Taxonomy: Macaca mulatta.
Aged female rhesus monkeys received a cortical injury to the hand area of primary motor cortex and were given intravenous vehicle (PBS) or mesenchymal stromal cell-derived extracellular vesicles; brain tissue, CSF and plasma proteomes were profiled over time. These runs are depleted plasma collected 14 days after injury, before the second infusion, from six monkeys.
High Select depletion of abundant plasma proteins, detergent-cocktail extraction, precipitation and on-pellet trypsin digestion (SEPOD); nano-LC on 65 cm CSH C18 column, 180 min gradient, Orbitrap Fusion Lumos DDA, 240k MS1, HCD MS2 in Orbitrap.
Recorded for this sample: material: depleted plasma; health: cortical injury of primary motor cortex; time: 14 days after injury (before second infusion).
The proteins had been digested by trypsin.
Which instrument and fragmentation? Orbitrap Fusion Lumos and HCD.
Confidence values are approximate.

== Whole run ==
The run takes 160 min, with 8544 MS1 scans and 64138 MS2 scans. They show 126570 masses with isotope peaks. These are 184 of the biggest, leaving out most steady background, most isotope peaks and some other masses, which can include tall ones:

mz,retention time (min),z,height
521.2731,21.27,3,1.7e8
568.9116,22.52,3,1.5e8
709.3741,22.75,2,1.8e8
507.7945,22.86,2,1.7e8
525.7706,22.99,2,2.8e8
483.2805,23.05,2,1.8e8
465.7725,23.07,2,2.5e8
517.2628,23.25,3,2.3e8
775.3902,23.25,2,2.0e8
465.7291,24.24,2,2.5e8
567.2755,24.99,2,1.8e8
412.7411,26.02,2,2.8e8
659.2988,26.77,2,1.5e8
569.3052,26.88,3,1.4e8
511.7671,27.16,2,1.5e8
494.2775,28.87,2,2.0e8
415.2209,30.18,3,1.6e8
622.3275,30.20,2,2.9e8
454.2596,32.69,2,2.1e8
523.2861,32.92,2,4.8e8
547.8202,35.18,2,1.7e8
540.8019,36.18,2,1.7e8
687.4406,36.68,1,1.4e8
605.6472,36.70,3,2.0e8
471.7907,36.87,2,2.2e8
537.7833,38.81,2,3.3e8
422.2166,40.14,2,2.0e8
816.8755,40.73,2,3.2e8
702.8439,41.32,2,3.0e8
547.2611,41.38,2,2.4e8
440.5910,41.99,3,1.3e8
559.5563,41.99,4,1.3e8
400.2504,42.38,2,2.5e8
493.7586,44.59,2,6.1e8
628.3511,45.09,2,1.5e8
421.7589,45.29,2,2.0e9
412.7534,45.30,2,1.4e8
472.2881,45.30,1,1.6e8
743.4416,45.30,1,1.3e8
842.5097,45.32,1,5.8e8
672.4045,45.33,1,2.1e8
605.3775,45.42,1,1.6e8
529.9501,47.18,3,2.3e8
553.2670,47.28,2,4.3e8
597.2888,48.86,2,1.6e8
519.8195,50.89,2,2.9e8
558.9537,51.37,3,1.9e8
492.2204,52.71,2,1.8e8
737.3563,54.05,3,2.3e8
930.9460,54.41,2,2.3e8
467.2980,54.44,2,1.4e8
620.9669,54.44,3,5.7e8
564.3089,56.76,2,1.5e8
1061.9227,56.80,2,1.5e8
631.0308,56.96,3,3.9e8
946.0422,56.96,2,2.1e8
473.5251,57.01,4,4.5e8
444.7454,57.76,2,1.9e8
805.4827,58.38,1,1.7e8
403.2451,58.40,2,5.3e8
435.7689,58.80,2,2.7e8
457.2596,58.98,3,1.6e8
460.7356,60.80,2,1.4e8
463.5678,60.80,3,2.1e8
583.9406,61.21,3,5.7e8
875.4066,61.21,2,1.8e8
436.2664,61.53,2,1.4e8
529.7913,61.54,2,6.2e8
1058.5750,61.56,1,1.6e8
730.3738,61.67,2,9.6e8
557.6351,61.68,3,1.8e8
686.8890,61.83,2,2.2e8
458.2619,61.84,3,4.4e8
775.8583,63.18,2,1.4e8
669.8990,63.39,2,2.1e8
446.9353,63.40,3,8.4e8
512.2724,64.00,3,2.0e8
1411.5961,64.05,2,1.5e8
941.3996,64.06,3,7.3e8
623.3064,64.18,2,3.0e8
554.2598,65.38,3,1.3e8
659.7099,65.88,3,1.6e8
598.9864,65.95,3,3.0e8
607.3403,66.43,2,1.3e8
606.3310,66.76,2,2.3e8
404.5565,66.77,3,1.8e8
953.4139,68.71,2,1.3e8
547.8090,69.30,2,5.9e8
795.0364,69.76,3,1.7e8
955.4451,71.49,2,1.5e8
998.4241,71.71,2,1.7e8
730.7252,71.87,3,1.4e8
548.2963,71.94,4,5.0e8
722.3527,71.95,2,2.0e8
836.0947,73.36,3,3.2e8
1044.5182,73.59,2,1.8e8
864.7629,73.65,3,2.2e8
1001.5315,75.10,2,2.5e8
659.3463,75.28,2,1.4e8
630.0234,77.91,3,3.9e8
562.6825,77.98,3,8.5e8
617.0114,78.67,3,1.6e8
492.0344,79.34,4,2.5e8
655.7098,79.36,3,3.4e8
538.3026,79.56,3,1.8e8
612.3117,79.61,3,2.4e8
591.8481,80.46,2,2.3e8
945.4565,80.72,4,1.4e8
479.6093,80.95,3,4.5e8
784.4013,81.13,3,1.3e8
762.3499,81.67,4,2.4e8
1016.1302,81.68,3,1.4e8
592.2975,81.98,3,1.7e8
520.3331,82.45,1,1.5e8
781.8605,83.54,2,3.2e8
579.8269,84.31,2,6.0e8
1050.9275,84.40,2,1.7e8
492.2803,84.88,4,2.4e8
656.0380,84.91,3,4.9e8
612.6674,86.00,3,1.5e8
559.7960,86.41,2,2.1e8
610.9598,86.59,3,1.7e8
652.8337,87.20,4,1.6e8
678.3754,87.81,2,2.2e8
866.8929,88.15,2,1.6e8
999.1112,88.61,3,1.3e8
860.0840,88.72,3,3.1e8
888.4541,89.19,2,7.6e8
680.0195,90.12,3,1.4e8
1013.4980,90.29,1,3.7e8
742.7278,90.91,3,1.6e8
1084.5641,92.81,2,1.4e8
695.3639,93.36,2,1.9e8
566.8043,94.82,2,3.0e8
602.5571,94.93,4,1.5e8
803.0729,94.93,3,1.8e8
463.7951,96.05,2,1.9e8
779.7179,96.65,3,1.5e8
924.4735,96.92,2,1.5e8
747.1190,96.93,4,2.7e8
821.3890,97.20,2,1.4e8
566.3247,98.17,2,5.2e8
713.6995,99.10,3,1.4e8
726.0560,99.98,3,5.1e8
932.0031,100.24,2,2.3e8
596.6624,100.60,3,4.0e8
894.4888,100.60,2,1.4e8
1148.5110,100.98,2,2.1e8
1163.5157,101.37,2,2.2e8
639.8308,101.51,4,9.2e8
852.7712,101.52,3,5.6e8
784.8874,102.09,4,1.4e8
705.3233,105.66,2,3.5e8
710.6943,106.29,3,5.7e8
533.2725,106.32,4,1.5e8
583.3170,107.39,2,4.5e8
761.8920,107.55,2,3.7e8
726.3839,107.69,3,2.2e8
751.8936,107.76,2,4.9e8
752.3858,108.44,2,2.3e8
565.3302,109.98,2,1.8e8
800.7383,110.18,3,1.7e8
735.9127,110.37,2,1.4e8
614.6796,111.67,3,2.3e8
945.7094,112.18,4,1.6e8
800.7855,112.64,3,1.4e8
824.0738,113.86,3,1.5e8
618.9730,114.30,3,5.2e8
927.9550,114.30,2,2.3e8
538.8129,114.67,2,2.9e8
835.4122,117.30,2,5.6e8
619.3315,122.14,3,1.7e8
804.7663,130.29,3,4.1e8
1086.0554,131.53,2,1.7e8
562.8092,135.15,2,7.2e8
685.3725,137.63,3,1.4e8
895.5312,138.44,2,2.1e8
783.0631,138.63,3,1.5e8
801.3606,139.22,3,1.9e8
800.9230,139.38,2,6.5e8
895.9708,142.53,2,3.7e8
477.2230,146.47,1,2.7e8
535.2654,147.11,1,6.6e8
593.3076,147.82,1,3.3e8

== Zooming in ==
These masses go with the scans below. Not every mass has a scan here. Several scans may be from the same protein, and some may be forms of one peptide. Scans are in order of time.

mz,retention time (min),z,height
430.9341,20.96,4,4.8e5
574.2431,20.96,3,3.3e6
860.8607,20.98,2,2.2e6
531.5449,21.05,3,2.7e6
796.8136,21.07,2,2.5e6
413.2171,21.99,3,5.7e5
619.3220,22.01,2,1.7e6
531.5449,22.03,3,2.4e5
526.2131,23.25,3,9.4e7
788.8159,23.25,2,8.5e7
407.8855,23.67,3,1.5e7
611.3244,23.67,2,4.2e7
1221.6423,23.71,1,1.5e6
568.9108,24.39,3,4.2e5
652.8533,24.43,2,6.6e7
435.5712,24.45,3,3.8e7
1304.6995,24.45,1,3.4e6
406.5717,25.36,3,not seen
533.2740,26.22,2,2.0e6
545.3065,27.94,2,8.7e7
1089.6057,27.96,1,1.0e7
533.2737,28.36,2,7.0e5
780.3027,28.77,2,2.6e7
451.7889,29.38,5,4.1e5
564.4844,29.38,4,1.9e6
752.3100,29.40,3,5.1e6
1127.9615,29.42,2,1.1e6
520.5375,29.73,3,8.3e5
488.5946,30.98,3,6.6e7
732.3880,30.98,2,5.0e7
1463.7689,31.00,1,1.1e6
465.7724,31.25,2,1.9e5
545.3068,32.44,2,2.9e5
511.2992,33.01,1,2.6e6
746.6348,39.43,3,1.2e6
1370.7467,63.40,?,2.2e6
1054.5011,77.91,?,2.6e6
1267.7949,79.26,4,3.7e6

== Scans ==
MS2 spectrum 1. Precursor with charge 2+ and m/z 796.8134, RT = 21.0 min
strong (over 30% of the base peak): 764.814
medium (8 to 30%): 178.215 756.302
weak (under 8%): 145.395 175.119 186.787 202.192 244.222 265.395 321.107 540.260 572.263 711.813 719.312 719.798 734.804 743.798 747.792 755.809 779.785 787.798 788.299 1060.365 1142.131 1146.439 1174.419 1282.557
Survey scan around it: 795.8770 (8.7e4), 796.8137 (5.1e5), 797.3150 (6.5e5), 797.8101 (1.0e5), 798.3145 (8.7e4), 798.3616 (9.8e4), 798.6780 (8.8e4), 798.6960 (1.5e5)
Call: C(cam)C(cam)EHGMRENPM(ox)R
Reliability: fairly confident, 90%
Source protein: Complement C3 (C3, H9EXI6)
Identified fragments: [(175.119, "y1+"), (540.260, "y9-CH4SO++"), (572.263, "y9++"), (764.814, "parent-CH4SO++"), (787.798, "parent-H2O++"), (788.299, "parent-NH3++"), (1060.365, "b8+"), (1174.419, "b9+")]

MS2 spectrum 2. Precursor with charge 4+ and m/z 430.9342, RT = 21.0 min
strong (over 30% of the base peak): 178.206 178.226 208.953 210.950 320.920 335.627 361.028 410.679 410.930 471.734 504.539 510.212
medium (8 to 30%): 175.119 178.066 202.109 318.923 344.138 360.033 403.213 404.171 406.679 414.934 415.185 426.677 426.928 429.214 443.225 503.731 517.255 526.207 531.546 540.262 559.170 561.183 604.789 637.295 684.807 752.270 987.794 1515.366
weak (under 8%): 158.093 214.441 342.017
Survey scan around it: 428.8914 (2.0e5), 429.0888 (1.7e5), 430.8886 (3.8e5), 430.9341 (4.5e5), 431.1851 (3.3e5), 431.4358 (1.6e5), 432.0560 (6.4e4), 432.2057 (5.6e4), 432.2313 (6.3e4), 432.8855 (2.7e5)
Call: KC(cam)C(cam)EHGM(ox)RENPMR
Reliability: fairly confident, 90%
Source protein: Complement C3 (C3, H9EXI6)
Identified fragments: [(158.093, "y1-NH3+"), (175.119, "y1+"), (202.109, "y3++"), (403.213, "y3+"), (414.934, "parent-CH4SO++++"), (415.185, "parent-CH4SO++++ isotope"), (426.677, "parent-NH3++++"), (426.928, "parent-NH3++++ isotope"), (471.734, "y8-CH4SO++"), (503.731, "y8++"), (517.255, "y4+"), (531.546, "y12+++"), (561.183, "b4-NH3+")]

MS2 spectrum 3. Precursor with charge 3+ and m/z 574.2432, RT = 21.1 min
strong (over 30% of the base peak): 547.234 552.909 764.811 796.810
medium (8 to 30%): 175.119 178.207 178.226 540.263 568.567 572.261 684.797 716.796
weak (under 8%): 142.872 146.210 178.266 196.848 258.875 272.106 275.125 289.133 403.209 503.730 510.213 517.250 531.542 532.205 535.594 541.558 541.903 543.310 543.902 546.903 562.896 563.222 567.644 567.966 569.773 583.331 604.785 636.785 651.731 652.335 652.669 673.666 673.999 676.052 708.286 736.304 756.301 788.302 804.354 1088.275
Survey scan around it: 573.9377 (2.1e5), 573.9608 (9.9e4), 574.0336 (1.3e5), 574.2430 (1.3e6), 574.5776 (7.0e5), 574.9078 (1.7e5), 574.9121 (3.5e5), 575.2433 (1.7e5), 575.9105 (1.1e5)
Same neutral mass as scan 2, in a different charge state and at about the same time. Shared peaks include scan 2's y1+, y3+, y4+, y8++ and y12+++.
Call: KC(cam)C(cam)EHGM(ox)RENPMR
Reliability: confident, 99%
Source protein: Complement C3 (C3, H9EXI6)
Identified fragments: [(175.119, "y1+"), (272.106, "b2-NH3+"), (289.133, "b2+"), (403.209, "y3+"), (503.730, "y8++"), (517.250, "y4+"), (531.542, "y12+++"), (540.263, "y9-CH4SO++"), (552.909, "parent-CH4SO+++"), (568.567, "parent-NH3+++"), (572.261, "y9++"), (604.785, "y10-CH4SO++"), (636.785, "y10++"), (684.797, "y11-CH4SO++"), (708.286, "b11++"), (716.796, "y11++"), (764.811, "y12-CH4SO++"), (788.302, "y12-NH3++"), (796.810, "y12++")]

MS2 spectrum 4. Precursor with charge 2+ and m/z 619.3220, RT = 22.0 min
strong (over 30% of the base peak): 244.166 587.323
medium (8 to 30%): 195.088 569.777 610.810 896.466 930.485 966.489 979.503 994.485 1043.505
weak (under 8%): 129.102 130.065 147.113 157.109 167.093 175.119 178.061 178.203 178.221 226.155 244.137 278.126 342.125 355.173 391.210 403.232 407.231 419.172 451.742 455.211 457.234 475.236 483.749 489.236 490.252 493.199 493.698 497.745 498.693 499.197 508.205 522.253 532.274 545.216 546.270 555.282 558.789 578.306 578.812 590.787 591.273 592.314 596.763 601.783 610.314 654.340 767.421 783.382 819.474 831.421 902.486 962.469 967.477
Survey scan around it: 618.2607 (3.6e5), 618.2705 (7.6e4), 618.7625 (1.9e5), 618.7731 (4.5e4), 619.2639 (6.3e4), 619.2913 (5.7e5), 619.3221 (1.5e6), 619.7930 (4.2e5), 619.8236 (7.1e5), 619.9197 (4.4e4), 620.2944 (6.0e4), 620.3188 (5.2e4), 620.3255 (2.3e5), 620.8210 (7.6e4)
Call: RM(ox)DKVGQYPK
Reliability: confident, 99%
Source protein: Complement C3 (C3, H9EXI6)
Identified fragments: [(129.102, "y1-H2O+"), (147.113, "y1+"), (226.155, "y2-H2O+"), (244.166, "y2+"), (355.173, "b3-CH4SO+"), (407.231, "y3+"), (419.172, "b3+"), (489.236, "b8-NH3++"), (497.745, "b8++"), (532.274, "y9-H2O++"), (546.270, "b9++"), (587.323, "parent-CH4SO++"), (592.314, "y5+"), (610.314, "parent-H2O++"), (610.810, "parent-NH3++"), (767.421, "b7-CH4SO+"), (819.474, "y7+"), (831.421, "b7+"), (930.485, "b8-CH4SO+"), (966.489, "a8+"), (994.485, "b8+")]
Probable second peptide in the scan: GHM(ox)LENHVER, charge 2, m/z 619.29; its peaks: y1+ 175.119, b2+ 195.088, b3+ 342.125, y3+ 403.232, b4+ 455.211, y6+ 783.382, y7+ 896.466, y8+ 1043.505

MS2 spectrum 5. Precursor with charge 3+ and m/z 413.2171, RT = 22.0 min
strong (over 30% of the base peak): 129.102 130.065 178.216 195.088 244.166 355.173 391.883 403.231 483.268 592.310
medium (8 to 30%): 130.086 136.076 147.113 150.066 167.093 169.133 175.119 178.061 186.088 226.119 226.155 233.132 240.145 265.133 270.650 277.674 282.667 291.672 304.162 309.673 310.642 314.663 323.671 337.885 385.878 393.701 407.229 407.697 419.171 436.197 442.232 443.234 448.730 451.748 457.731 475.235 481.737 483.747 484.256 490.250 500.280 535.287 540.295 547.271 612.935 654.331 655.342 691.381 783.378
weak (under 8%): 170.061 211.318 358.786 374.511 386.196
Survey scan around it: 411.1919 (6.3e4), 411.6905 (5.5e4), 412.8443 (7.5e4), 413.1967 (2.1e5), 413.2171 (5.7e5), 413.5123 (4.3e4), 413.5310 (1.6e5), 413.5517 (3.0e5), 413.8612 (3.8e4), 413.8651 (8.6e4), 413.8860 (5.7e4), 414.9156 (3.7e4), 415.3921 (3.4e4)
Same neutral mass as scan 4, at another charge and at about the same time. Shared peaks include scan 4's b3+, y1+, y2+, y3+ and y5+.
Call: RM(ox)DKVGQYPK
Reliability: confident, 99%
Source protein: Complement C3 (C3, H9EXI6)
Identified fragments: [(129.102, "y1-H2O+"), (130.086, "y1-NH3+"), (136.076, "imm. Y"), (147.113, "y1+"), (226.155, "y2-H2O+"), (240.145, "b2-CH4SO+"), (244.166, "y2+"), (265.133, "b4-H2O++"), (314.663, "b5-H2O++"), (323.671, "b5++"), (355.173, "b3-CH4SO+"), (391.883, "parent-CH4SO+++"), (407.229, "y3+"), (407.697, "b7-NH3++"), (419.171, "b3+"), (483.268, "b4-CH4SO+"), (535.287, "y4+"), (547.271, "b4+"), (592.310, "y5+"), (691.381, "y6+")]

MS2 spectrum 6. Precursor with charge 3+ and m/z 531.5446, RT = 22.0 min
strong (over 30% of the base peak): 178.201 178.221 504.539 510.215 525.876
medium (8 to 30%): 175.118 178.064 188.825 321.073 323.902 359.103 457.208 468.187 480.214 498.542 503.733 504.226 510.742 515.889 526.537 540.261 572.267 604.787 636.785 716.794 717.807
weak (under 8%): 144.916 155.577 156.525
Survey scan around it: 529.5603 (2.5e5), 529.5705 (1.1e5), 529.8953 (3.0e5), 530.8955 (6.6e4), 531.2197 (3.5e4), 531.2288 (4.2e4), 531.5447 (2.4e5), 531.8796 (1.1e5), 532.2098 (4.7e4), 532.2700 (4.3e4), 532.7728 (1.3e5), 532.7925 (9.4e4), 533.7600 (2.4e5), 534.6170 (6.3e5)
Call: C(cam)C(cam)EHGM(ox)RENPMR
Reliability: tentative, 50%
Next best: C(cam)C(cam)EHGMRENPM(ox)R [tentative, 40%]
Localization is not certain.
Source protein: Complement C3 (C3, H9EXI6)
Identified fragments, taking the likeliest candidate: [(175.118, "y1+"), (321.073, "b2+"), (503.733, "y8++"), (510.215, "parent-CH4SO+++"), (525.876, "parent-NH3+++"), (540.261, "y9-CH4SO++"), (572.267, "y9++"), (604.787, "y10-CH4SO++"), (636.785, "y10++"), (716.794, "y11++")]

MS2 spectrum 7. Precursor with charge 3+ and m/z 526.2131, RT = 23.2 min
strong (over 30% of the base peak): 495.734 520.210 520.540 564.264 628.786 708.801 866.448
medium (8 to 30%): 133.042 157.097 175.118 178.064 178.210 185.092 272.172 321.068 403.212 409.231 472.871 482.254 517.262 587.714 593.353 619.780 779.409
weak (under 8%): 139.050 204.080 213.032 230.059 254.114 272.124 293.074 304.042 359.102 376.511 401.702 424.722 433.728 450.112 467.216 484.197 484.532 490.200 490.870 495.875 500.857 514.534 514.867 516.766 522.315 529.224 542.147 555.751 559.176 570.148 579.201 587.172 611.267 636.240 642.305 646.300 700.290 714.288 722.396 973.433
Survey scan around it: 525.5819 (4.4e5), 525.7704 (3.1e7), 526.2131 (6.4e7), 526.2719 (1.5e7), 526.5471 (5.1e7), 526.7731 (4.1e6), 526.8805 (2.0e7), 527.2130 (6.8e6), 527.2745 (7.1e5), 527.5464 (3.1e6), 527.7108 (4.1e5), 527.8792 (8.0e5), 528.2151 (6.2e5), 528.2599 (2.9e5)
Relative to scan 3, this peptide measures about 144.09 Da lighter. Recurring here: scan 3's y1+ and y3+. Shifted by that mass, divided by the ion's charge: that scan's b11++ to 636.240 (b10++ here).
Call: C(cam)C(cam)EHGMRENPMR
Reliability: confident, 99%
Source protein: Complement C3 (C3, H9EXI6)
Identified fragments: [(133.042, "a1+"), (175.118, "y1+"), (293.074, "a2+"), (321.068, "b2+"), (376.511, "y9+++"), (401.702, "y6++"), (403.212, "y3+"), (450.112, "b3+"), (472.871, "y11+++"), (495.734, "y8++"), (520.210, "parent-H2O+++"), (520.540, "parent-NH3+++"), (555.751, "y9-NH3++"), (559.176, "a4+"), (564.264, "y9++"), (579.201, "b9-NH3++"), (587.172, "b4+"), (587.714, "b9++"), (619.780, "y10-H2O++"), (628.786, "y10++"), (636.240, "b10++"), (646.300, "y5+"), (700.290, "y11-NH3++"), (708.801, "y11++"), (973.433, "y8-NH3+")]
Probable second peptide in the scan: SPSGEALHPR, charge 2, m/z 525.77; its peaks: b2+ 185.092, b3+ 272.124, y2+ 272.172, y3+ 409.231, y4+ 522.315, b6+ 529.224, y5+ 593.353, b7+ 642.305, y6+ 722.396, y8+ 866.448

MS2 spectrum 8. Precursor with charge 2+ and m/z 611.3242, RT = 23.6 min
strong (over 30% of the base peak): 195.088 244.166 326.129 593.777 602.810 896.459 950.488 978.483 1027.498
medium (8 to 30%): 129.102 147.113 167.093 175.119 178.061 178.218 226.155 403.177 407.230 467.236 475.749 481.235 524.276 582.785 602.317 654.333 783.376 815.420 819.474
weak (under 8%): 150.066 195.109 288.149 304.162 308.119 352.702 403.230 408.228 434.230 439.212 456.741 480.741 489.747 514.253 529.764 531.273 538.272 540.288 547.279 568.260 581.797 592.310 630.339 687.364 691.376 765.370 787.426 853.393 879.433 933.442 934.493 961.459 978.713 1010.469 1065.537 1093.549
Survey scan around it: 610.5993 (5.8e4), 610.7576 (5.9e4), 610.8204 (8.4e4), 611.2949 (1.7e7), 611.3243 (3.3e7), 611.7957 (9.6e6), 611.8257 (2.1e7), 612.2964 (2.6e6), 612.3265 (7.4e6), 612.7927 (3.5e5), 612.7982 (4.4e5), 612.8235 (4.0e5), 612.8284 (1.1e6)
Against scan 4, the neutral mass is about 16.00 Da lighter. Shared peaks include scan 4's y1+, y2+, y3+, y5+ and y7+. Shifted by that mass, divided by the ion's charge: scan 4's b3+ to 403.177, b7+ to 815.420, b8+ to 978.483, b8++ to 489.747, b9++ to 538.272.
Call: RMDKVGQYPK
Reliability: confident, 99%
Source protein: Complement C3 (C3, H9EXI6)
Identified fragments: [(129.102, "y1-H2O+"), (147.113, "y1+"), (226.155, "y2-H2O+"), (244.166, "y2+"), (288.149, "b2+"), (403.177, "b3+"), (407.230, "y3+"), (480.741, "b8-H2O++"), (481.235, "b8-NH3++"), (489.747, "b8++"), (529.764, "b9-NH3++"), (531.273, "b4+"), (538.272, "b9++"), (592.310, "y5+"), (602.317, "parent-H2O++"), (602.810, "parent-NH3++"), (630.339, "b5+"), (687.364, "b6+"), (691.376, "y6+"), (787.426, "a7+"), (815.420, "b7+"), (819.474, "y7+"), (934.493, "y8+"), (950.488, "a8+"), (961.459, "b8-NH3+"), (978.483, "b8+"), (1065.537, "y9+")]
Probable second peptide in the scan: GHMLENHVER, charge 2, m/z 611.29; its peaks: y1+ 175.119, b2+ 195.088, y2+ 304.162, b3+ 326.129, y3+ 403.230, b4+ 439.212, y4+ 540.288, b5+ 568.260, y5+ 654.333, y6+ 783.376, y7+ 896.459, y8+ 1027.498

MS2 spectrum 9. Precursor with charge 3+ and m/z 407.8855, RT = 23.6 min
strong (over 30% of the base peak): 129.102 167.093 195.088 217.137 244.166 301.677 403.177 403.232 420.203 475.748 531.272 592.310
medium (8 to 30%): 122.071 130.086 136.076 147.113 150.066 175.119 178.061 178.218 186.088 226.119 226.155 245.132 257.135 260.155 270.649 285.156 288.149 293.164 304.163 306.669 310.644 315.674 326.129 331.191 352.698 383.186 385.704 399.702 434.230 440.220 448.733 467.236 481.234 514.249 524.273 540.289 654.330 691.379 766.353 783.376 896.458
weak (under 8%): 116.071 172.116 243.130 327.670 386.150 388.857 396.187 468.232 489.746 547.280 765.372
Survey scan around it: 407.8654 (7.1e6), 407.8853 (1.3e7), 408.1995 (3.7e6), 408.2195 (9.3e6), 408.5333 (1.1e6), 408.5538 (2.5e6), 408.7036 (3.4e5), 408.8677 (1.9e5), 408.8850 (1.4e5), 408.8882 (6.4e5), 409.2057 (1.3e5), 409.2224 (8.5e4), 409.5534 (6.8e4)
The same neutral mass as scan 8, in a different charge state and at about the same time. Shared peaks include that scan's b2+, b3+, b4+, b8++, y1+, y2+, y5+ and y6+.
Call: RMDKVGQYPK
Reliability: confident, 99%
Source protein: Complement C3 (C3, H9EXI6)
Identified fragments: [(129.102, "y1-H2O+"), (130.086, "y1-NH3+"), (136.076, "imm. Y"), (147.113, "y1+"), (186.088, "GQ internal"), (226.155, "y2-H2O+"), (244.166, "y2+"), (257.135, "b4-H2O++"), (260.155, "a2+"), (285.156, "VGQ internal"), (288.149, "b2+"), (306.669, "b5-H2O++"), (315.674, "b5++"), (386.150, "b3-NH3+"), (399.702, "b7-NH3++"), (403.177, "b3+"), (481.234, "b8-NH3++"), (489.746, "b8++"), (514.249, "b4-NH3+"), (524.273, "y9-H2O++"), (531.272, "b4+"), (592.310, "y5+"), (691.379, "y6+")]
Probable second peptide in the scan: GHMLENHVER, charge 3, m/z 407.86; its peaks: y1+ 175.119, b2+ 195.088, y2+ 304.163, b3+ 326.129, y3+ 403.232, y4+ 540.289, y5+ 654.330, y6+ 783.376, y7+ 896.458

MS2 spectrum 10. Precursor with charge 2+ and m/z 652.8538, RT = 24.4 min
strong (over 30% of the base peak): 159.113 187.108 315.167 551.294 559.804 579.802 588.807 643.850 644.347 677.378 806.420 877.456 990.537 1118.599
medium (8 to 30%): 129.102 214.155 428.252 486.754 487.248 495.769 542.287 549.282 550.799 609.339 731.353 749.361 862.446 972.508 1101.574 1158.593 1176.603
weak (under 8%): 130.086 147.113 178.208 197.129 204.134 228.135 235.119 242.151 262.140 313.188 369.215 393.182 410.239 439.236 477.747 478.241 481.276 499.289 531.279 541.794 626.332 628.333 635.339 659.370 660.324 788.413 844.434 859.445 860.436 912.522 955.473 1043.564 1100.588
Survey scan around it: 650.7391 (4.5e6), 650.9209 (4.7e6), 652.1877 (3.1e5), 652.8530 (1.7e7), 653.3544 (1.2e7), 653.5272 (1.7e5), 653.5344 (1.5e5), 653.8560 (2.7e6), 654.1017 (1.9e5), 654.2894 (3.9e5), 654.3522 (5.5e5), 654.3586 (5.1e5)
Call: SVQLAEKRMDK
Reliability: confident, 99%
Source protein: Complement C3 (C3, H9EXI6)
Identified fragments: [(129.102, "y1-H2O+"), (130.086, "y1-NH3+"), (147.113, "y1+"), (159.113, "a2+"), (187.108, "b2+"), (214.155, "QL-CO internal"), (228.135, "VQ internal"), (242.151, "QL internal"), (262.140, "y2+"), (313.188, "QLA internal"), (315.167, "b3+"), (393.182, "y3+"), (410.239, "b4-H2O+"), (428.252, "b4+"), (439.236, "y7++"), (481.276, "b5-H2O+"), (499.289, "b5+"), (549.282, "y4+"), (550.799, "y9-H2O++"), (551.294, "y9-NH3++"), (559.804, "y9++"), (579.802, "b10++"), (609.339, "y10++"), (628.333, "b6+"), (643.850, "parent-H2O++"), (644.347, "parent-NH3++"), (659.370, "y5-H2O+"), (677.378, "y5+"), (788.413, "y6-H2O+"), (806.420, "y6+"), (859.445, "y7-H2O+"), (860.436, "y7-NH3+"), (877.456, "y7+"), (912.522, "b8+"), (990.537, "y8+"), (1043.564, "b9+"), (1100.588, "y9-H2O+"), (1101.574, "y9-NH3+"), (1118.599, "y9+"), (1158.593, "b10+")]

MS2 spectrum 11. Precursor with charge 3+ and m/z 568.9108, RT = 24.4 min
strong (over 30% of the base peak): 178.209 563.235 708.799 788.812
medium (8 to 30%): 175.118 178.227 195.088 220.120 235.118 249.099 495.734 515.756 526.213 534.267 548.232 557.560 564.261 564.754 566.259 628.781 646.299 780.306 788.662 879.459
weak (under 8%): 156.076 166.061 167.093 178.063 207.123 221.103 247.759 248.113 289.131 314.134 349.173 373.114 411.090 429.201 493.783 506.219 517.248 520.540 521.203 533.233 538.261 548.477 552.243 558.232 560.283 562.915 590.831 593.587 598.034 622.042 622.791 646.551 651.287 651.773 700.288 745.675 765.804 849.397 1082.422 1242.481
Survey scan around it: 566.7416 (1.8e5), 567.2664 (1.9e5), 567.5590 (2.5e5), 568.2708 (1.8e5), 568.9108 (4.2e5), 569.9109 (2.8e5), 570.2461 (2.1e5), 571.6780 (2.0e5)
Relative to scan 2, this peptide measures about 16.00 Da lighter. Shared peaks include scan 2's y1+ and y4+. Shifted by that mass, divided by the ion's charge: scan 2's y8++ to 495.734, y12+++ to 526.213.
Call: KC(cam)C(cam)EHGMRENPMR
Reliability: confident, 99%
Source protein: Complement C3 (C3, H9EXI6)
Identified fragments: [(167.093, "HG-CO internal"), (175.118, "y1+"), (195.088, "HG internal"), (289.131, "b2+"), (495.734, "y8++"), (517.248, "y4+"), (521.203, "b8-H2O++"), (526.213, "y12+++"), (563.235, "parent-NH3+++"), (564.261, "y9++"), (628.781, "y10++"), (646.299, "y5+"), (700.288, "b11++"), (708.799, "y11++"), (765.804, "b12++"), (780.306, "y12-NH3++"), (788.812, "y12++")]

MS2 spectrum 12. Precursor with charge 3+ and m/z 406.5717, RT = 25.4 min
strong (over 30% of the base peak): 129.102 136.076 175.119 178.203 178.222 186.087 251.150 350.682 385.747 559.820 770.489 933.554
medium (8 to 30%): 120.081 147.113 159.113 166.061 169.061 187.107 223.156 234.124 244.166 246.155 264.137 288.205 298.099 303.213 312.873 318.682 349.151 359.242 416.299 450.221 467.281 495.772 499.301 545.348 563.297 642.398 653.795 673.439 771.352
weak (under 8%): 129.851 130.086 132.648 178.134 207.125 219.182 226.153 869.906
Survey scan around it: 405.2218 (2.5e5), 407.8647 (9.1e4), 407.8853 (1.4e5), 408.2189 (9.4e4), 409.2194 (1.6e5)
Call: VGQYPKELRK
Reliability: confident, 99%
Source protein: Complement C3 (C3, H9EXI6)
Identified fragments: [(129.102, "a2+"), (130.086, "y1-NH3+"), (136.076, "imm. Y"), (147.113, "y1+"), (186.087, "GQ internal"), (226.153, "PK internal"), (303.213, "y2+"), (349.151, "GQY internal"), (385.747, "y6++"), (416.299, "y3+"), (467.281, "y7++"), (545.348, "y4+"), (559.820, "y9++"), (673.439, "y5+"), (770.489, "y6+"), (933.554, "y7+")]

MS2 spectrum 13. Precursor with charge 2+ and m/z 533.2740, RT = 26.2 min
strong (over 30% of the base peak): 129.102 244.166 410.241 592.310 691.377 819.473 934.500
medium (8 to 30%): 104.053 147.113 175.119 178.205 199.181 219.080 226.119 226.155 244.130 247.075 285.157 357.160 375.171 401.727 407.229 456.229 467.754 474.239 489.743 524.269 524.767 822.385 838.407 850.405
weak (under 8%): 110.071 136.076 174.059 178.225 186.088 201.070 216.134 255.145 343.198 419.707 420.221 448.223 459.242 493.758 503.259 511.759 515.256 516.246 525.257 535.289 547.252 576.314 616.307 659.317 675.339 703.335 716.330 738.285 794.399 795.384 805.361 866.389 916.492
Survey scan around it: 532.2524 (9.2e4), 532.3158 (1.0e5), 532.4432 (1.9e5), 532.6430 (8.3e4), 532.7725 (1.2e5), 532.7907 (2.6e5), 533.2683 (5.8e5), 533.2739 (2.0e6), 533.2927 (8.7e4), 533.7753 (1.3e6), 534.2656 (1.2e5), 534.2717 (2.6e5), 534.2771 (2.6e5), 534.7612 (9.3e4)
Compared with scan 8, the neutral mass is about 156.10 Da lighter. Recurring here: that scan's y1+, y2+, y3+, y5+, y6+, y7+ and y8+. Moved by the same mass: that scan's b3+ to 247.075 (b2+ here), b4+ to 375.171 (b3+ here), b5+ to 474.239 (b4+ here), b7+ to 659.317 (b6+ here), b8+ to 822.385 (b7+ here).
Call: MDKVGQYPK
Reliability: confident, 99%
Source protein: Complement C3 (C3, H9EXI6)
Identified fragments: [(104.053, "imm. M"), (129.102, "y1-H2O+"), (136.076, "imm. Y"), (147.113, "y1+"), (186.088, "GQ internal"), (216.134, "DK-CO internal"), (219.080, "a2+"), (226.155, "y2-H2O+"), (244.130, "DK internal"), (244.166, "y2+"), (247.075, "b2+"), (285.157, "VGQ internal"), (343.198, "DKV internal"), (357.160, "b3-H2O+"), (375.171, "b3+"), (401.727, "y7-NH3++"), (407.229, "y3+"), (410.241, "y7++"), (448.223, "VGQY internal"), (456.229, "b4-H2O+"), (459.242, "y8-NH3++"), (467.754, "y8++"), (474.239, "b4+"), (524.269, "parent-H2O++"), (524.767, "parent-NH3++"), (535.289, "y4+"), (592.310, "y5+"), (659.317, "b6+"), (691.377, "y6+"), (805.361, "b7-NH3+"), (819.473, "y7+"), (822.385, "b7+"), (916.492, "y8-H2O+"), (934.500, "y8+")]

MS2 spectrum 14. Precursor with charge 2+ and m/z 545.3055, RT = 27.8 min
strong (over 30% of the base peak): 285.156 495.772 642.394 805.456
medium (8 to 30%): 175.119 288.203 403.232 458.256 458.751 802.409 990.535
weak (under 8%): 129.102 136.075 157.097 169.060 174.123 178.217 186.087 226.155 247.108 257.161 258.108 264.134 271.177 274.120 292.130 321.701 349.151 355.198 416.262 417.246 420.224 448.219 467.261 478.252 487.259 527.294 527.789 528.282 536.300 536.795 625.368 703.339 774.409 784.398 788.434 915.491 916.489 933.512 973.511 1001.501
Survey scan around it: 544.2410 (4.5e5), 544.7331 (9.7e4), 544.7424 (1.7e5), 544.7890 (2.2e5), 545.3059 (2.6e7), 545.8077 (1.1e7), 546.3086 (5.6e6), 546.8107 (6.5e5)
Against scan 12, the neutral mass is about 128.10 Da lighter. Shifted by that mass, divided by the ion's charge: scan 12's y2+ to 175.119 (y1+ here), y3+ to 288.203 (y2+ here), y4+ to 417.246 (y3+ here), y6+ to 642.394 (y5+ here), y6++ to 321.701 (y5++ here).
Call: VGQYPKELR
Reliability: confident, 99%
Source protein: Complement C3 (C3, H9EXI6)
Identified fragments: [(129.102, "a2+"), (136.075, "imm. Y"), (157.097, "b2+"), (175.119, "y1+"), (186.087, "GQ internal"), (226.155, "PK internal"), (257.161, "a3+"), (264.134, "QY-CO internal"), (271.177, "y2-NH3+"), (285.156, "b3+"), (288.203, "y2+"), (292.130, "QY internal"), (321.701, "y5++"), (349.151, "GQY internal"), (355.198, "PKE internal"), (403.232, "y6++"), (417.246, "y3+"), (420.224, "a4+"), (448.219, "b4+"), (458.751, "y7-NH3++"), (467.261, "y7++"), (487.259, "y8-NH3++"), (495.772, "y8++"), (536.300, "parent-H2O++"), (536.795, "parent-NH3++"), (625.368, "y5-NH3+"), (642.394, "y5+"), (784.398, "b7-H2O+"), (788.434, "y6-NH3+"), (802.409, "b7+"), (805.456, "y6+"), (915.491, "b8+"), (916.489, "y7-NH3+"), (933.512, "y7+"), (973.511, "y8-NH3+"), (990.535, "y8+")]

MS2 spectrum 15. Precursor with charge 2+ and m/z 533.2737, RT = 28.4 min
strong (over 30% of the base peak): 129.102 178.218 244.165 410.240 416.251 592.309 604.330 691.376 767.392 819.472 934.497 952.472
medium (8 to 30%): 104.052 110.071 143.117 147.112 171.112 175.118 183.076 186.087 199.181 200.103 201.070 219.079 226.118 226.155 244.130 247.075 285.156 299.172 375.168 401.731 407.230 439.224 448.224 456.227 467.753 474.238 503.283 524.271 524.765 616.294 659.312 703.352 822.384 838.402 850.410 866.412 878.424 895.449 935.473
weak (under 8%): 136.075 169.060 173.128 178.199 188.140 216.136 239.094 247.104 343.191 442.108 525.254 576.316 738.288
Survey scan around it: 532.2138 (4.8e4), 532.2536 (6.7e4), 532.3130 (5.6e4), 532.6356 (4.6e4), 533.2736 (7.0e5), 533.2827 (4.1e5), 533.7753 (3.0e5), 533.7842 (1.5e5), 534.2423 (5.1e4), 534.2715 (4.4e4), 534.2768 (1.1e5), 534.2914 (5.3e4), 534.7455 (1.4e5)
The same precursor as scan 13, but 2 min later. Recurring here: scan 13's y2+, y3+, y5+, y6+, y7+, y7++, y8+ and y8++.
Call: MDKVGQYPK
Reliability: confident, 99%
Source protein: Complement C3 (C3, H9EXI6)
Identified fragments: [(104.052, "imm. M"), (129.102, "y1-H2O+"), (136.075, "imm. Y"), (147.112, "y1+"), (186.087, "GQ internal"), (216.136, "DK-CO internal"), (219.079, "a2+"), (226.155, "y2-H2O+"), (244.130, "DK internal"), (244.165, "y2+"), (247.075, "b2+"), (285.156, "VGQ internal"), (375.168, "b3+"), (401.731, "y7-NH3++"), (407.230, "y3+"), (410.240, "y7++"), (456.227, "b4-H2O+"), (467.753, "y8++"), (474.238, "b4+"), (524.271, "parent-H2O++"), (524.765, "parent-NH3++"), (592.309, "y5+"), (659.312, "b6+"), (691.376, "y6+"), (819.472, "y7+"), (822.384, "b7+"), (934.497, "y8+")]

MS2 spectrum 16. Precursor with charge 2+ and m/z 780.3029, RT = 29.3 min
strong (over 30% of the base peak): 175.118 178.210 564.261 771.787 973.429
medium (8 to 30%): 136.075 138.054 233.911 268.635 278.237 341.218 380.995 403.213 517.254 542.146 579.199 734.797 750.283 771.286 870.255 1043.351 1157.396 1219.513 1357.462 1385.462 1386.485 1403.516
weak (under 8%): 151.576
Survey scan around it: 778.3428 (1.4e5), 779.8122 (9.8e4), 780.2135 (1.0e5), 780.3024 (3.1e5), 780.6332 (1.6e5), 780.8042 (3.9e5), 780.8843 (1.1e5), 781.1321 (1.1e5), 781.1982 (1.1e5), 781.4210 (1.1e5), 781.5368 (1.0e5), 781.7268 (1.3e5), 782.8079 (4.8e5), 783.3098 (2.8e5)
Call: C(pyrocam)C(cam)EHGMRENPMR
Reliability: tentative, 40%
Source protein: Complement C3 (C3, H9EXI6), if the peptide is right
Identified fragments: [(175.118, "y1+"), (403.213, "y3+"), (517.254, "y4+"), (564.261, "y9++"), (579.199, "b9++"), (771.286, "parent-H2O++"), (771.787, "parent-NH3++"), (973.429, "y8-NH3+"), (1043.351, "b8+"), (1157.396, "b9+"), (1385.462, "b11+")]

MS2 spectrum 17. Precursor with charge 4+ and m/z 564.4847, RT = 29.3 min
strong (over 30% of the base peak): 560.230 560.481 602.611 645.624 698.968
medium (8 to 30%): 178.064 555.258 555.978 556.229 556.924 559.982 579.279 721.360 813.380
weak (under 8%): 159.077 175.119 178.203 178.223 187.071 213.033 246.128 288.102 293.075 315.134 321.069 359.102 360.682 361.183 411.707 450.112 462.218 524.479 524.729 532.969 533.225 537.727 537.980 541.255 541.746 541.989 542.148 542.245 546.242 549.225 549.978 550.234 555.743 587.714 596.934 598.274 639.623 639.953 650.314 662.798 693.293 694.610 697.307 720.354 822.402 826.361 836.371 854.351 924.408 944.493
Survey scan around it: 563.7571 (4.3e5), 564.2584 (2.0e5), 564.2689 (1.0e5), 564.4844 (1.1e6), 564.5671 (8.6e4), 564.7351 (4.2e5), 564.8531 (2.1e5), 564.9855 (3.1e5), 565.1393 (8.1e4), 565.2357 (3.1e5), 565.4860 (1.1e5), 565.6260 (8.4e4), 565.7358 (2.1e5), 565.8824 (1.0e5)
Compared with scan 7, this peptide measures about 678.29 Da heavier. Recurring here: that scan's b2+, b3+, b9++ and y1+. Shifted by that mass, divided by the ion's charge: scan 7's y9+++ to 602.611 (y14+++ here), y11+++ to 698.968 (y16+++ here).
Call: C(cam)C(cam)EHGMRENPMRFSC(cam)QR
Reliability: confident, 99%
Source protein: Complement C3 (C3, H9EXI6)
Identified fragments: [(175.119, "y1+"), (293.075, "a2+"), (321.069, "b2+"), (450.112, "b3+"), (524.479, "y16++++"), (524.729, "y16++++ isotope"), (541.255, "y8++"), (556.924, "y13+++"), (559.982, "parent-H2O++++"), (560.230, "parent-NH3++++"), (560.481, "parent-NH3++++ isotope"), (587.714, "b9++"), (598.274, "y9++"), (602.611, "y14+++"), (645.624, "y15+++"), (662.798, "y10++"), (697.307, "y5+"), (698.968, "y16+++"), (826.361, "y13-NH3++")]

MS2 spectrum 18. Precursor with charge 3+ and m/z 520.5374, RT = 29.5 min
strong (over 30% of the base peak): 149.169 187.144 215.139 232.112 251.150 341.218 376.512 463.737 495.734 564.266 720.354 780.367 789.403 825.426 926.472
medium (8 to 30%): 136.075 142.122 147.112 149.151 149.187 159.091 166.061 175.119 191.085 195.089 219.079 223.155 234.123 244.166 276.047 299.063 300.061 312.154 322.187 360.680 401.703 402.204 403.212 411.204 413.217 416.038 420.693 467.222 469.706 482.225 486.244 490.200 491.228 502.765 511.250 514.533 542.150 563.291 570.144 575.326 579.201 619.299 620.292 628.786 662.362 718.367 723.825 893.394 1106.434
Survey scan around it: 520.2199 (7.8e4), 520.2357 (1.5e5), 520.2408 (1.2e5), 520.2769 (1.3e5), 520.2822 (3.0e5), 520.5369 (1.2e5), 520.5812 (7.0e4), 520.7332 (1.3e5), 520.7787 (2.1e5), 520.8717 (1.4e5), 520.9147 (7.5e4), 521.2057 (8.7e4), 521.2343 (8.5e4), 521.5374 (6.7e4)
Relative to scan 7, the neutral mass is about 17.03 Da lighter. Recurring here: scan 7's y1+, y3+, y6++, y8++, y9++, y9+++ and y10++. Moved by the same mass, divided by the ion's charge: scan 7's b4+ to 570.144, b9++ to 579.201.
Call: C(pyrocam)C(cam)EHGMRENPMR
Reliability: fairly confident, 90%
Source protein: Complement C3 (C3, H9EXI6)
Identified fragments: [(175.119, "y1+"), (276.047, "a2+"), (376.512, "y9+++"), (401.703, "y6++"), (402.204, "y6++ isotope"), (403.212, "y3+"), (467.222, "y7++"), (495.734, "y8++"), (514.533, "parent-H2O+++"), (542.150, "a4+"), (564.266, "y9++"), (570.144, "b4+"), (579.201, "b9++"), (628.786, "y10++")]

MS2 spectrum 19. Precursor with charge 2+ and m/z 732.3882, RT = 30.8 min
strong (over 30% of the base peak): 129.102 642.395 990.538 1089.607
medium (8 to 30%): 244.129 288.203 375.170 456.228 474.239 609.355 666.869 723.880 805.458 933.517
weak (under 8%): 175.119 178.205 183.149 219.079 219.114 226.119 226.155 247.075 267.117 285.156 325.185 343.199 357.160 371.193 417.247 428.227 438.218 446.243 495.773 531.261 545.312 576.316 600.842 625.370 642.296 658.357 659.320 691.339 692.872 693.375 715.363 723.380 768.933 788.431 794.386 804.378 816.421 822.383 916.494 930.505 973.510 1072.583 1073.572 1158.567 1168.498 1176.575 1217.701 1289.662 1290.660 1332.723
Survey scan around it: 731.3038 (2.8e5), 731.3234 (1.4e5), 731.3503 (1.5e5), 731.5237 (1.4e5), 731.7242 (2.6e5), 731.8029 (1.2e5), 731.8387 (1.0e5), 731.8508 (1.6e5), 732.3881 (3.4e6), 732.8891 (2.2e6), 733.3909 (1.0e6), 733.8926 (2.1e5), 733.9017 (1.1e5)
Relative to scan 14, this peptide measures about 374.17 Da heavier. The peaks in common include scan 14's y1+, y2+, y3+, y5+, y6+, y7+, y8+ and y8++. Moved by the same mass: scan 14's b2+ to 531.261 (b5+ here), b3+ to 659.320 (b6+ here), b4+ to 822.383 (b7+ here), b7+ to 1176.575 (b10+ here), b8+ to 1289.662 (b11+ here).
Call: MDKVGQYPKELR
Reliability: confident, 99%
Source protein: Complement C3 (C3, H9EXI6)
Identified fragments: [(175.119, "y1+"), (219.079, "a2+"), (226.155, "PK internal"), (244.129, "DK internal"), (247.075, "b2+"), (285.156, "VGQ internal"), (288.203, "y2+"), (343.199, "DKV internal"), (357.160, "b3-H2O+"), (375.170, "b3+"), (417.247, "y3+"), (446.243, "a4+"), (456.228, "b4-H2O+"), (474.239, "b4+"), (495.773, "y8++"), (531.261, "b5+"), (545.312, "y9++"), (600.842, "y10-NH3++"), (609.355, "y10++"), (625.370, "y5-NH3+"), (642.296, "b6-NH3+"), (642.395, "y5+"), (658.357, "y11-NH3++"), (659.320, "b6+"), (666.869, "y11++"), (723.380, "parent-H2O++"), (723.880, "parent-NH3++"), (788.431, "y6-NH3+"), (794.386, "a7+"), (804.378, "b7-H2O+"), (805.458, "y6+"), (822.383, "b7+"), (916.494, "y7-NH3+"), (933.517, "y7+"), (973.510, "y8-NH3+"), (990.538, "y8+"), (1072.583, "y9-NH3+"), (1089.607, "y9+"), (1158.567, "b10-H2O+"), (1176.575, "b10+"), (1217.701, "y10+"), (1289.662, "b11+"), (1290.660, "b11+ isotope"), (1332.723, "y11+")]

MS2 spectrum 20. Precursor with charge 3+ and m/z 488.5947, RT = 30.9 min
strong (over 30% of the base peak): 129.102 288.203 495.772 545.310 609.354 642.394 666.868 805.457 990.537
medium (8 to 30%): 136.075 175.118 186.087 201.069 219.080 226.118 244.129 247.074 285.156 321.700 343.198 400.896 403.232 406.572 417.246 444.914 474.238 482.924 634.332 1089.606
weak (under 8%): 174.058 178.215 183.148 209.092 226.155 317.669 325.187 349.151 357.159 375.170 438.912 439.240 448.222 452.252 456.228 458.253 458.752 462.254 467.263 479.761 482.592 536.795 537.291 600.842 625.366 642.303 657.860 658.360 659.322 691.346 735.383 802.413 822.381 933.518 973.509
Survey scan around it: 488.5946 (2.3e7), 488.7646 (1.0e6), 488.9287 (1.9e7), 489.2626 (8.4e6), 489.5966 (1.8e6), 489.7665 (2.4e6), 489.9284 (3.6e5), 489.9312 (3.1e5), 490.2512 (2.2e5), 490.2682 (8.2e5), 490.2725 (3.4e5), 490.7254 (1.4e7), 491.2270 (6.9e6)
The same neutral mass as scan 19, in a different charge state and at about the same time. Shared peaks include that scan's y6+, y7+, y8+, y8++, y9+, y9++, y10++ and y11++.
Call: MDKVGQYPKELR
Reliability: confident, 99%
Source protein: Complement C3 (C3, H9EXI6)
Identified fragments: [(136.075, "imm. Y"), (175.118, "y1+"), (186.087, "GQ internal"), (219.080, "a2+"), (226.155, "PK internal"), (244.129, "DK internal"), (247.074, "b2+"), (285.156, "VGQ internal"), (288.203, "y2+"), (321.700, "y5++"), (343.198, "DKV internal"), (349.151, "GQY internal"), (357.159, "b3-H2O+"), (375.170, "b3+"), (403.232, "y6++"), (406.572, "y10+++"), (417.246, "y3+"), (444.914, "y11+++"), (448.222, "VGQY internal"), (456.228, "b4-H2O+"), (458.253, "y7-H2O++"), (458.752, "y7-NH3++"), (467.263, "y7++"), (474.238, "b4+"), (482.592, "parent-H2O+++"), (482.924, "parent-H2O+++ isotope"), (495.772, "y8++"), (536.795, "y9-NH3++"), (545.310, "y9++"), (600.842, "y10-NH3++"), (609.354, "y10++"), (625.366, "y5-NH3+"), (642.394, "y5+"), (657.860, "y11-H2O++"), (658.360, "y11-NH3++"), (659.322, "b6+"), (666.868, "y11++"), (805.457, "y6+"), (822.381, "b7+"), (933.518, "y7+"), (973.509, "y8-NH3+"), (990.537, "y8+"), (1089.606, "y9+")]

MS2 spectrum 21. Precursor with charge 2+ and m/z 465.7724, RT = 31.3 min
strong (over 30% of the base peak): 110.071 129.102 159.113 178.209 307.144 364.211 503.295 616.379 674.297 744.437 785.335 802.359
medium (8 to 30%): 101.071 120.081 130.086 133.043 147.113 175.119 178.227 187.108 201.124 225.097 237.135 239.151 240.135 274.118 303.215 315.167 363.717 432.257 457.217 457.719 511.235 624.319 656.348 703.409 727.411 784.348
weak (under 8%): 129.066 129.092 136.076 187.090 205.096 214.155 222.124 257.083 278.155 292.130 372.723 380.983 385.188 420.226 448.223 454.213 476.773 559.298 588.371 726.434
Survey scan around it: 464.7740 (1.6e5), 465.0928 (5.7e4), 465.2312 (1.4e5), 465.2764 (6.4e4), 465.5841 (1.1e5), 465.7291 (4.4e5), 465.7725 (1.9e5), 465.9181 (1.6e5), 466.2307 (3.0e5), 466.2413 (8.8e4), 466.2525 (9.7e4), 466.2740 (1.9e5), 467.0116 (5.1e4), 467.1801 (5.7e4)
Compared with scan 10, this peptide measures about 374.16 Da lighter. Recurring here: that scan's b2+ and b3+. Moved by the same mass: scan 10's y4+ to 175.119 (y1+ here), y5+ to 303.215 (y2+ here), y6+ to 432.257 (y3+ here), y7+ to 503.295 (y4+ here), y8+ to 616.379 (y5+ here).
Call: SVQLAEKR
Reliability: confident, 99%
Source protein: Complement C3 (C3, H9EXI6)
Identified fragments: [(101.071, "imm. Q"), (159.113, "a2+"), (175.119, "y1+"), (187.108, "b2+"), (303.215, "y2+"), (315.167, "b3+"), (363.717, "y6-H2O++"), (364.211, "y6-NH3++"), (372.723, "y6++"), (432.257, "y3+"), (503.295, "y4+"), (616.379, "y5+"), (727.411, "y6-NH3+"), (744.437, "y6+")]
Probable second peptide in the scan: KQYGFC(cam)K, charge 2, m/z 465.73; its peaks: y1+ 147.113, y2+ 307.144, b3+ 420.226, y3+ 454.213, y4+ 511.235, b5+ 624.319, y5+ 674.297, b6+ 784.348, y6+ 802.359

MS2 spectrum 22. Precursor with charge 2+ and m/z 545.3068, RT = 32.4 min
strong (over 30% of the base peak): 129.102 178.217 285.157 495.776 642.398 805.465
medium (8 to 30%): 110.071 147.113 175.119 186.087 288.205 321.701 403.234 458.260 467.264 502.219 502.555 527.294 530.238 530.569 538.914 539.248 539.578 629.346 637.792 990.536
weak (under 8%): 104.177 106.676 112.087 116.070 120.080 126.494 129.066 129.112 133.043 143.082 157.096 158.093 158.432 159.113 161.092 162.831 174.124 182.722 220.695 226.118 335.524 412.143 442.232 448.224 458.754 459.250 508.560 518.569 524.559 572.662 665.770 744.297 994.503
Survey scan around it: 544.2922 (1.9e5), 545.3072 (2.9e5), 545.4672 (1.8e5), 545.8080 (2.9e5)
Same precursor as scan 14, but 5 min later. Shared peaks include scan 14's y2+, y5+, y5++, y6+, y6++, y7++, y8+ and y8++.
Call: VGQYPKELR
Reliability: confident, 99%
Source protein: Complement C3 (C3, H9EXI6)
Identified fragments: [(112.087, "imm. R-NH3"), (129.102, "a2+"), (157.096, "b2+"), (158.093, "y1-NH3+"), (175.119, "y1+"), (186.087, "GQ internal"), (285.157, "b3+"), (288.205, "y2+"), (321.701, "y5++"), (403.234, "y6++"), (448.224, "b4+"), (458.260, "y7-H2O++"), (458.754, "y7-NH3++"), (467.264, "y7++"), (495.776, "y8++"), (642.398, "y5+"), (805.465, "y6+"), (990.536, "y8+")]

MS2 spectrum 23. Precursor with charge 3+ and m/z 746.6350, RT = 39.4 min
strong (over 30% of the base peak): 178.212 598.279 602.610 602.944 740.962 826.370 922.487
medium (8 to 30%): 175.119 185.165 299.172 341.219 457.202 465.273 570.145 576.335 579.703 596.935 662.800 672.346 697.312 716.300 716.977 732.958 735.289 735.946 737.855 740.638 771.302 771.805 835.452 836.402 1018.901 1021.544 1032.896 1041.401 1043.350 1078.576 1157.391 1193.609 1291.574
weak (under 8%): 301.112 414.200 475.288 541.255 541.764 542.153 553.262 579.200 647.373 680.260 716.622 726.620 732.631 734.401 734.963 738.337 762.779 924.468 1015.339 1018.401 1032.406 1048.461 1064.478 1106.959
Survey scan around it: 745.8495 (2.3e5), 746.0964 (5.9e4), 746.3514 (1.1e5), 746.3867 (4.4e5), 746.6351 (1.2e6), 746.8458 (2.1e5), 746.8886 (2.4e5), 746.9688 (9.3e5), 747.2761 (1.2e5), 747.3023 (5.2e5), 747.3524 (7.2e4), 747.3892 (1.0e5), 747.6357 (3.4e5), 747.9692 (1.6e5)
Call: C(pyrocam)C(cam)EHGMRENPMRFSC(cam)QR
Reliability: tentative, 40%
Source protein: Complement C3 (C3, H9EXI6), if the peptide is right
Identified fragments: [(175.119, "y1+"), (541.255, "y8++"), (542.153, "a4+"), (570.145, "b4+"), (579.200, "b9++"), (579.703, "b9++ isotope"), (598.279, "y9++"), (602.610, "y14+++"), (602.944, "y14+++ isotope"), (662.800, "y10++"), (697.312, "y5+"), (740.638, "parent-H2O+++"), (740.962, "parent-NH3+++"), (762.779, "b12-NH3++"), (771.302, "b12++"), (771.805, "b12++ isotope"), (826.370, "y13-NH3++"), (1032.406, "b16++"), (1043.350, "b8+"), (1064.478, "y8-NH3+"), (1157.391, "b9+")]

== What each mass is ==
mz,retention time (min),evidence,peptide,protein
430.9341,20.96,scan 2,KC(cam)C(cam)EHGM(ox)RENPMR,Complement C3 (H9EXI6)
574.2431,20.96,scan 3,KC(cam)C(cam)EHGM(ox)RENPMR,Complement C3 (H9EXI6)
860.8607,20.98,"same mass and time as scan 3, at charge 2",KC(cam)C(cam)EHGM(ox)RENPMR,Complement C3 (H9EXI6)
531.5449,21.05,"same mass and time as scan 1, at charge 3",C(cam)C(cam)EHGMRENPM(ox)R,Complement C3 (H9EXI6)
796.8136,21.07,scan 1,C(cam)C(cam)EHGMRENPM(ox)R,Complement C3 (H9EXI6)
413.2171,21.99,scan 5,RM(ox)DKVGQYPK,Complement C3 (H9EXI6)
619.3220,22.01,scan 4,RM(ox)DKVGQYPK,Complement C3 (H9EXI6)
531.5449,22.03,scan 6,C(cam)C(cam)EHGM(ox)RENPMR (site uncertain),Complement C3 (H9EXI6)
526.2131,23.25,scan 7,C(cam)C(cam)EHGMRENPMR,Complement C3 (H9EXI6)
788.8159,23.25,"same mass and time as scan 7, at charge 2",C(cam)C(cam)EHGMRENPMR,Complement C3 (H9EXI6)
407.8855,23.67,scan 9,RMDKVGQYPK,Complement C3 (H9EXI6)
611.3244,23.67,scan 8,RMDKVGQYPK,Complement C3 (H9EXI6)
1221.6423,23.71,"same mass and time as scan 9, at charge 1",RMDKVGQYPK,Complement C3 (H9EXI6)
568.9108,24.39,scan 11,KC(cam)C(cam)EHGMRENPMR,Complement C3 (H9EXI6)
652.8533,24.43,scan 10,SVQLAEKRMDK,Complement C3 (H9EXI6)
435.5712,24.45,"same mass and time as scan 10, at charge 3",SVQLAEKRMDK,Complement C3 (H9EXI6)
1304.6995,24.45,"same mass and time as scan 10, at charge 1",SVQLAEKRMDK,Complement C3 (H9EXI6)
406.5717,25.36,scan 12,VGQYPKELRK,Complement C3 (H9EXI6)
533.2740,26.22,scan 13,MDKVGQYPK,Complement C3 (H9EXI6)
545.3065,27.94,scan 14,VGQYPKELR,Complement C3 (H9EXI6)
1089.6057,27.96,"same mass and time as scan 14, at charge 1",VGQYPKELR,Complement C3 (H9EXI6)
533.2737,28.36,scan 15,MDKVGQYPK,Complement C3 (H9EXI6)
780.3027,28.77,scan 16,C(pyrocam)C(cam)EHGMRENPMR (only a guess),"Complement C3 (H9EXI6), if the peptide is right"
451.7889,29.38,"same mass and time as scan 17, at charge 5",C(cam)C(cam)EHGMRENPMRFSC(cam)QR,Complement C3 (H9EXI6)
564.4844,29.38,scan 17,C(cam)C(cam)EHGMRENPMRFSC(cam)QR,Complement C3 (H9EXI6)
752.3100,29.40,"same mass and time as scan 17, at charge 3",C(cam)C(cam)EHGMRENPMRFSC(cam)QR,Complement C3 (H9EXI6)
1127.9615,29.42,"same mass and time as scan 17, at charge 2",C(cam)C(cam)EHGMRENPMRFSC(cam)QR,Complement C3 (H9EXI6)
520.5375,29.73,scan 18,C(pyrocam)C(cam)EHGMRENPMR,Complement C3 (H9EXI6)
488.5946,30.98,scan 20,MDKVGQYPKELR,Complement C3 (H9EXI6)
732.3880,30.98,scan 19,MDKVGQYPKELR,Complement C3 (H9EXI6)
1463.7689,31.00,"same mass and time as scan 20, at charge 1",MDKVGQYPKELR,Complement C3 (H9EXI6)
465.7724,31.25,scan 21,SVQLAEKR,Complement C3 (H9EXI6)
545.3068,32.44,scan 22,VGQYPKELR,Complement C3 (H9EXI6)
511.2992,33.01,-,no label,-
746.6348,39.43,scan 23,C(pyrocam)C(cam)EHGMRENPMRFSC(cam)QR (only a guess),"Complement C3 (H9EXI6), if the peptide is right"
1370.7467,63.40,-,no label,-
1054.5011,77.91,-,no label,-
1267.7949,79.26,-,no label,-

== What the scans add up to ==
- Scans 1, 2, 3, 4, 5, 6, 7, 8, 9, 10, 11, 12, 13, 14, 15, 17, 18, 19, 20, 21 and 22: 10 peptides of Complement C3 (C3, H9EXI6). These scans cover residues 672-709 of its 1663 residues. Scans 16 and 23 may belong here too.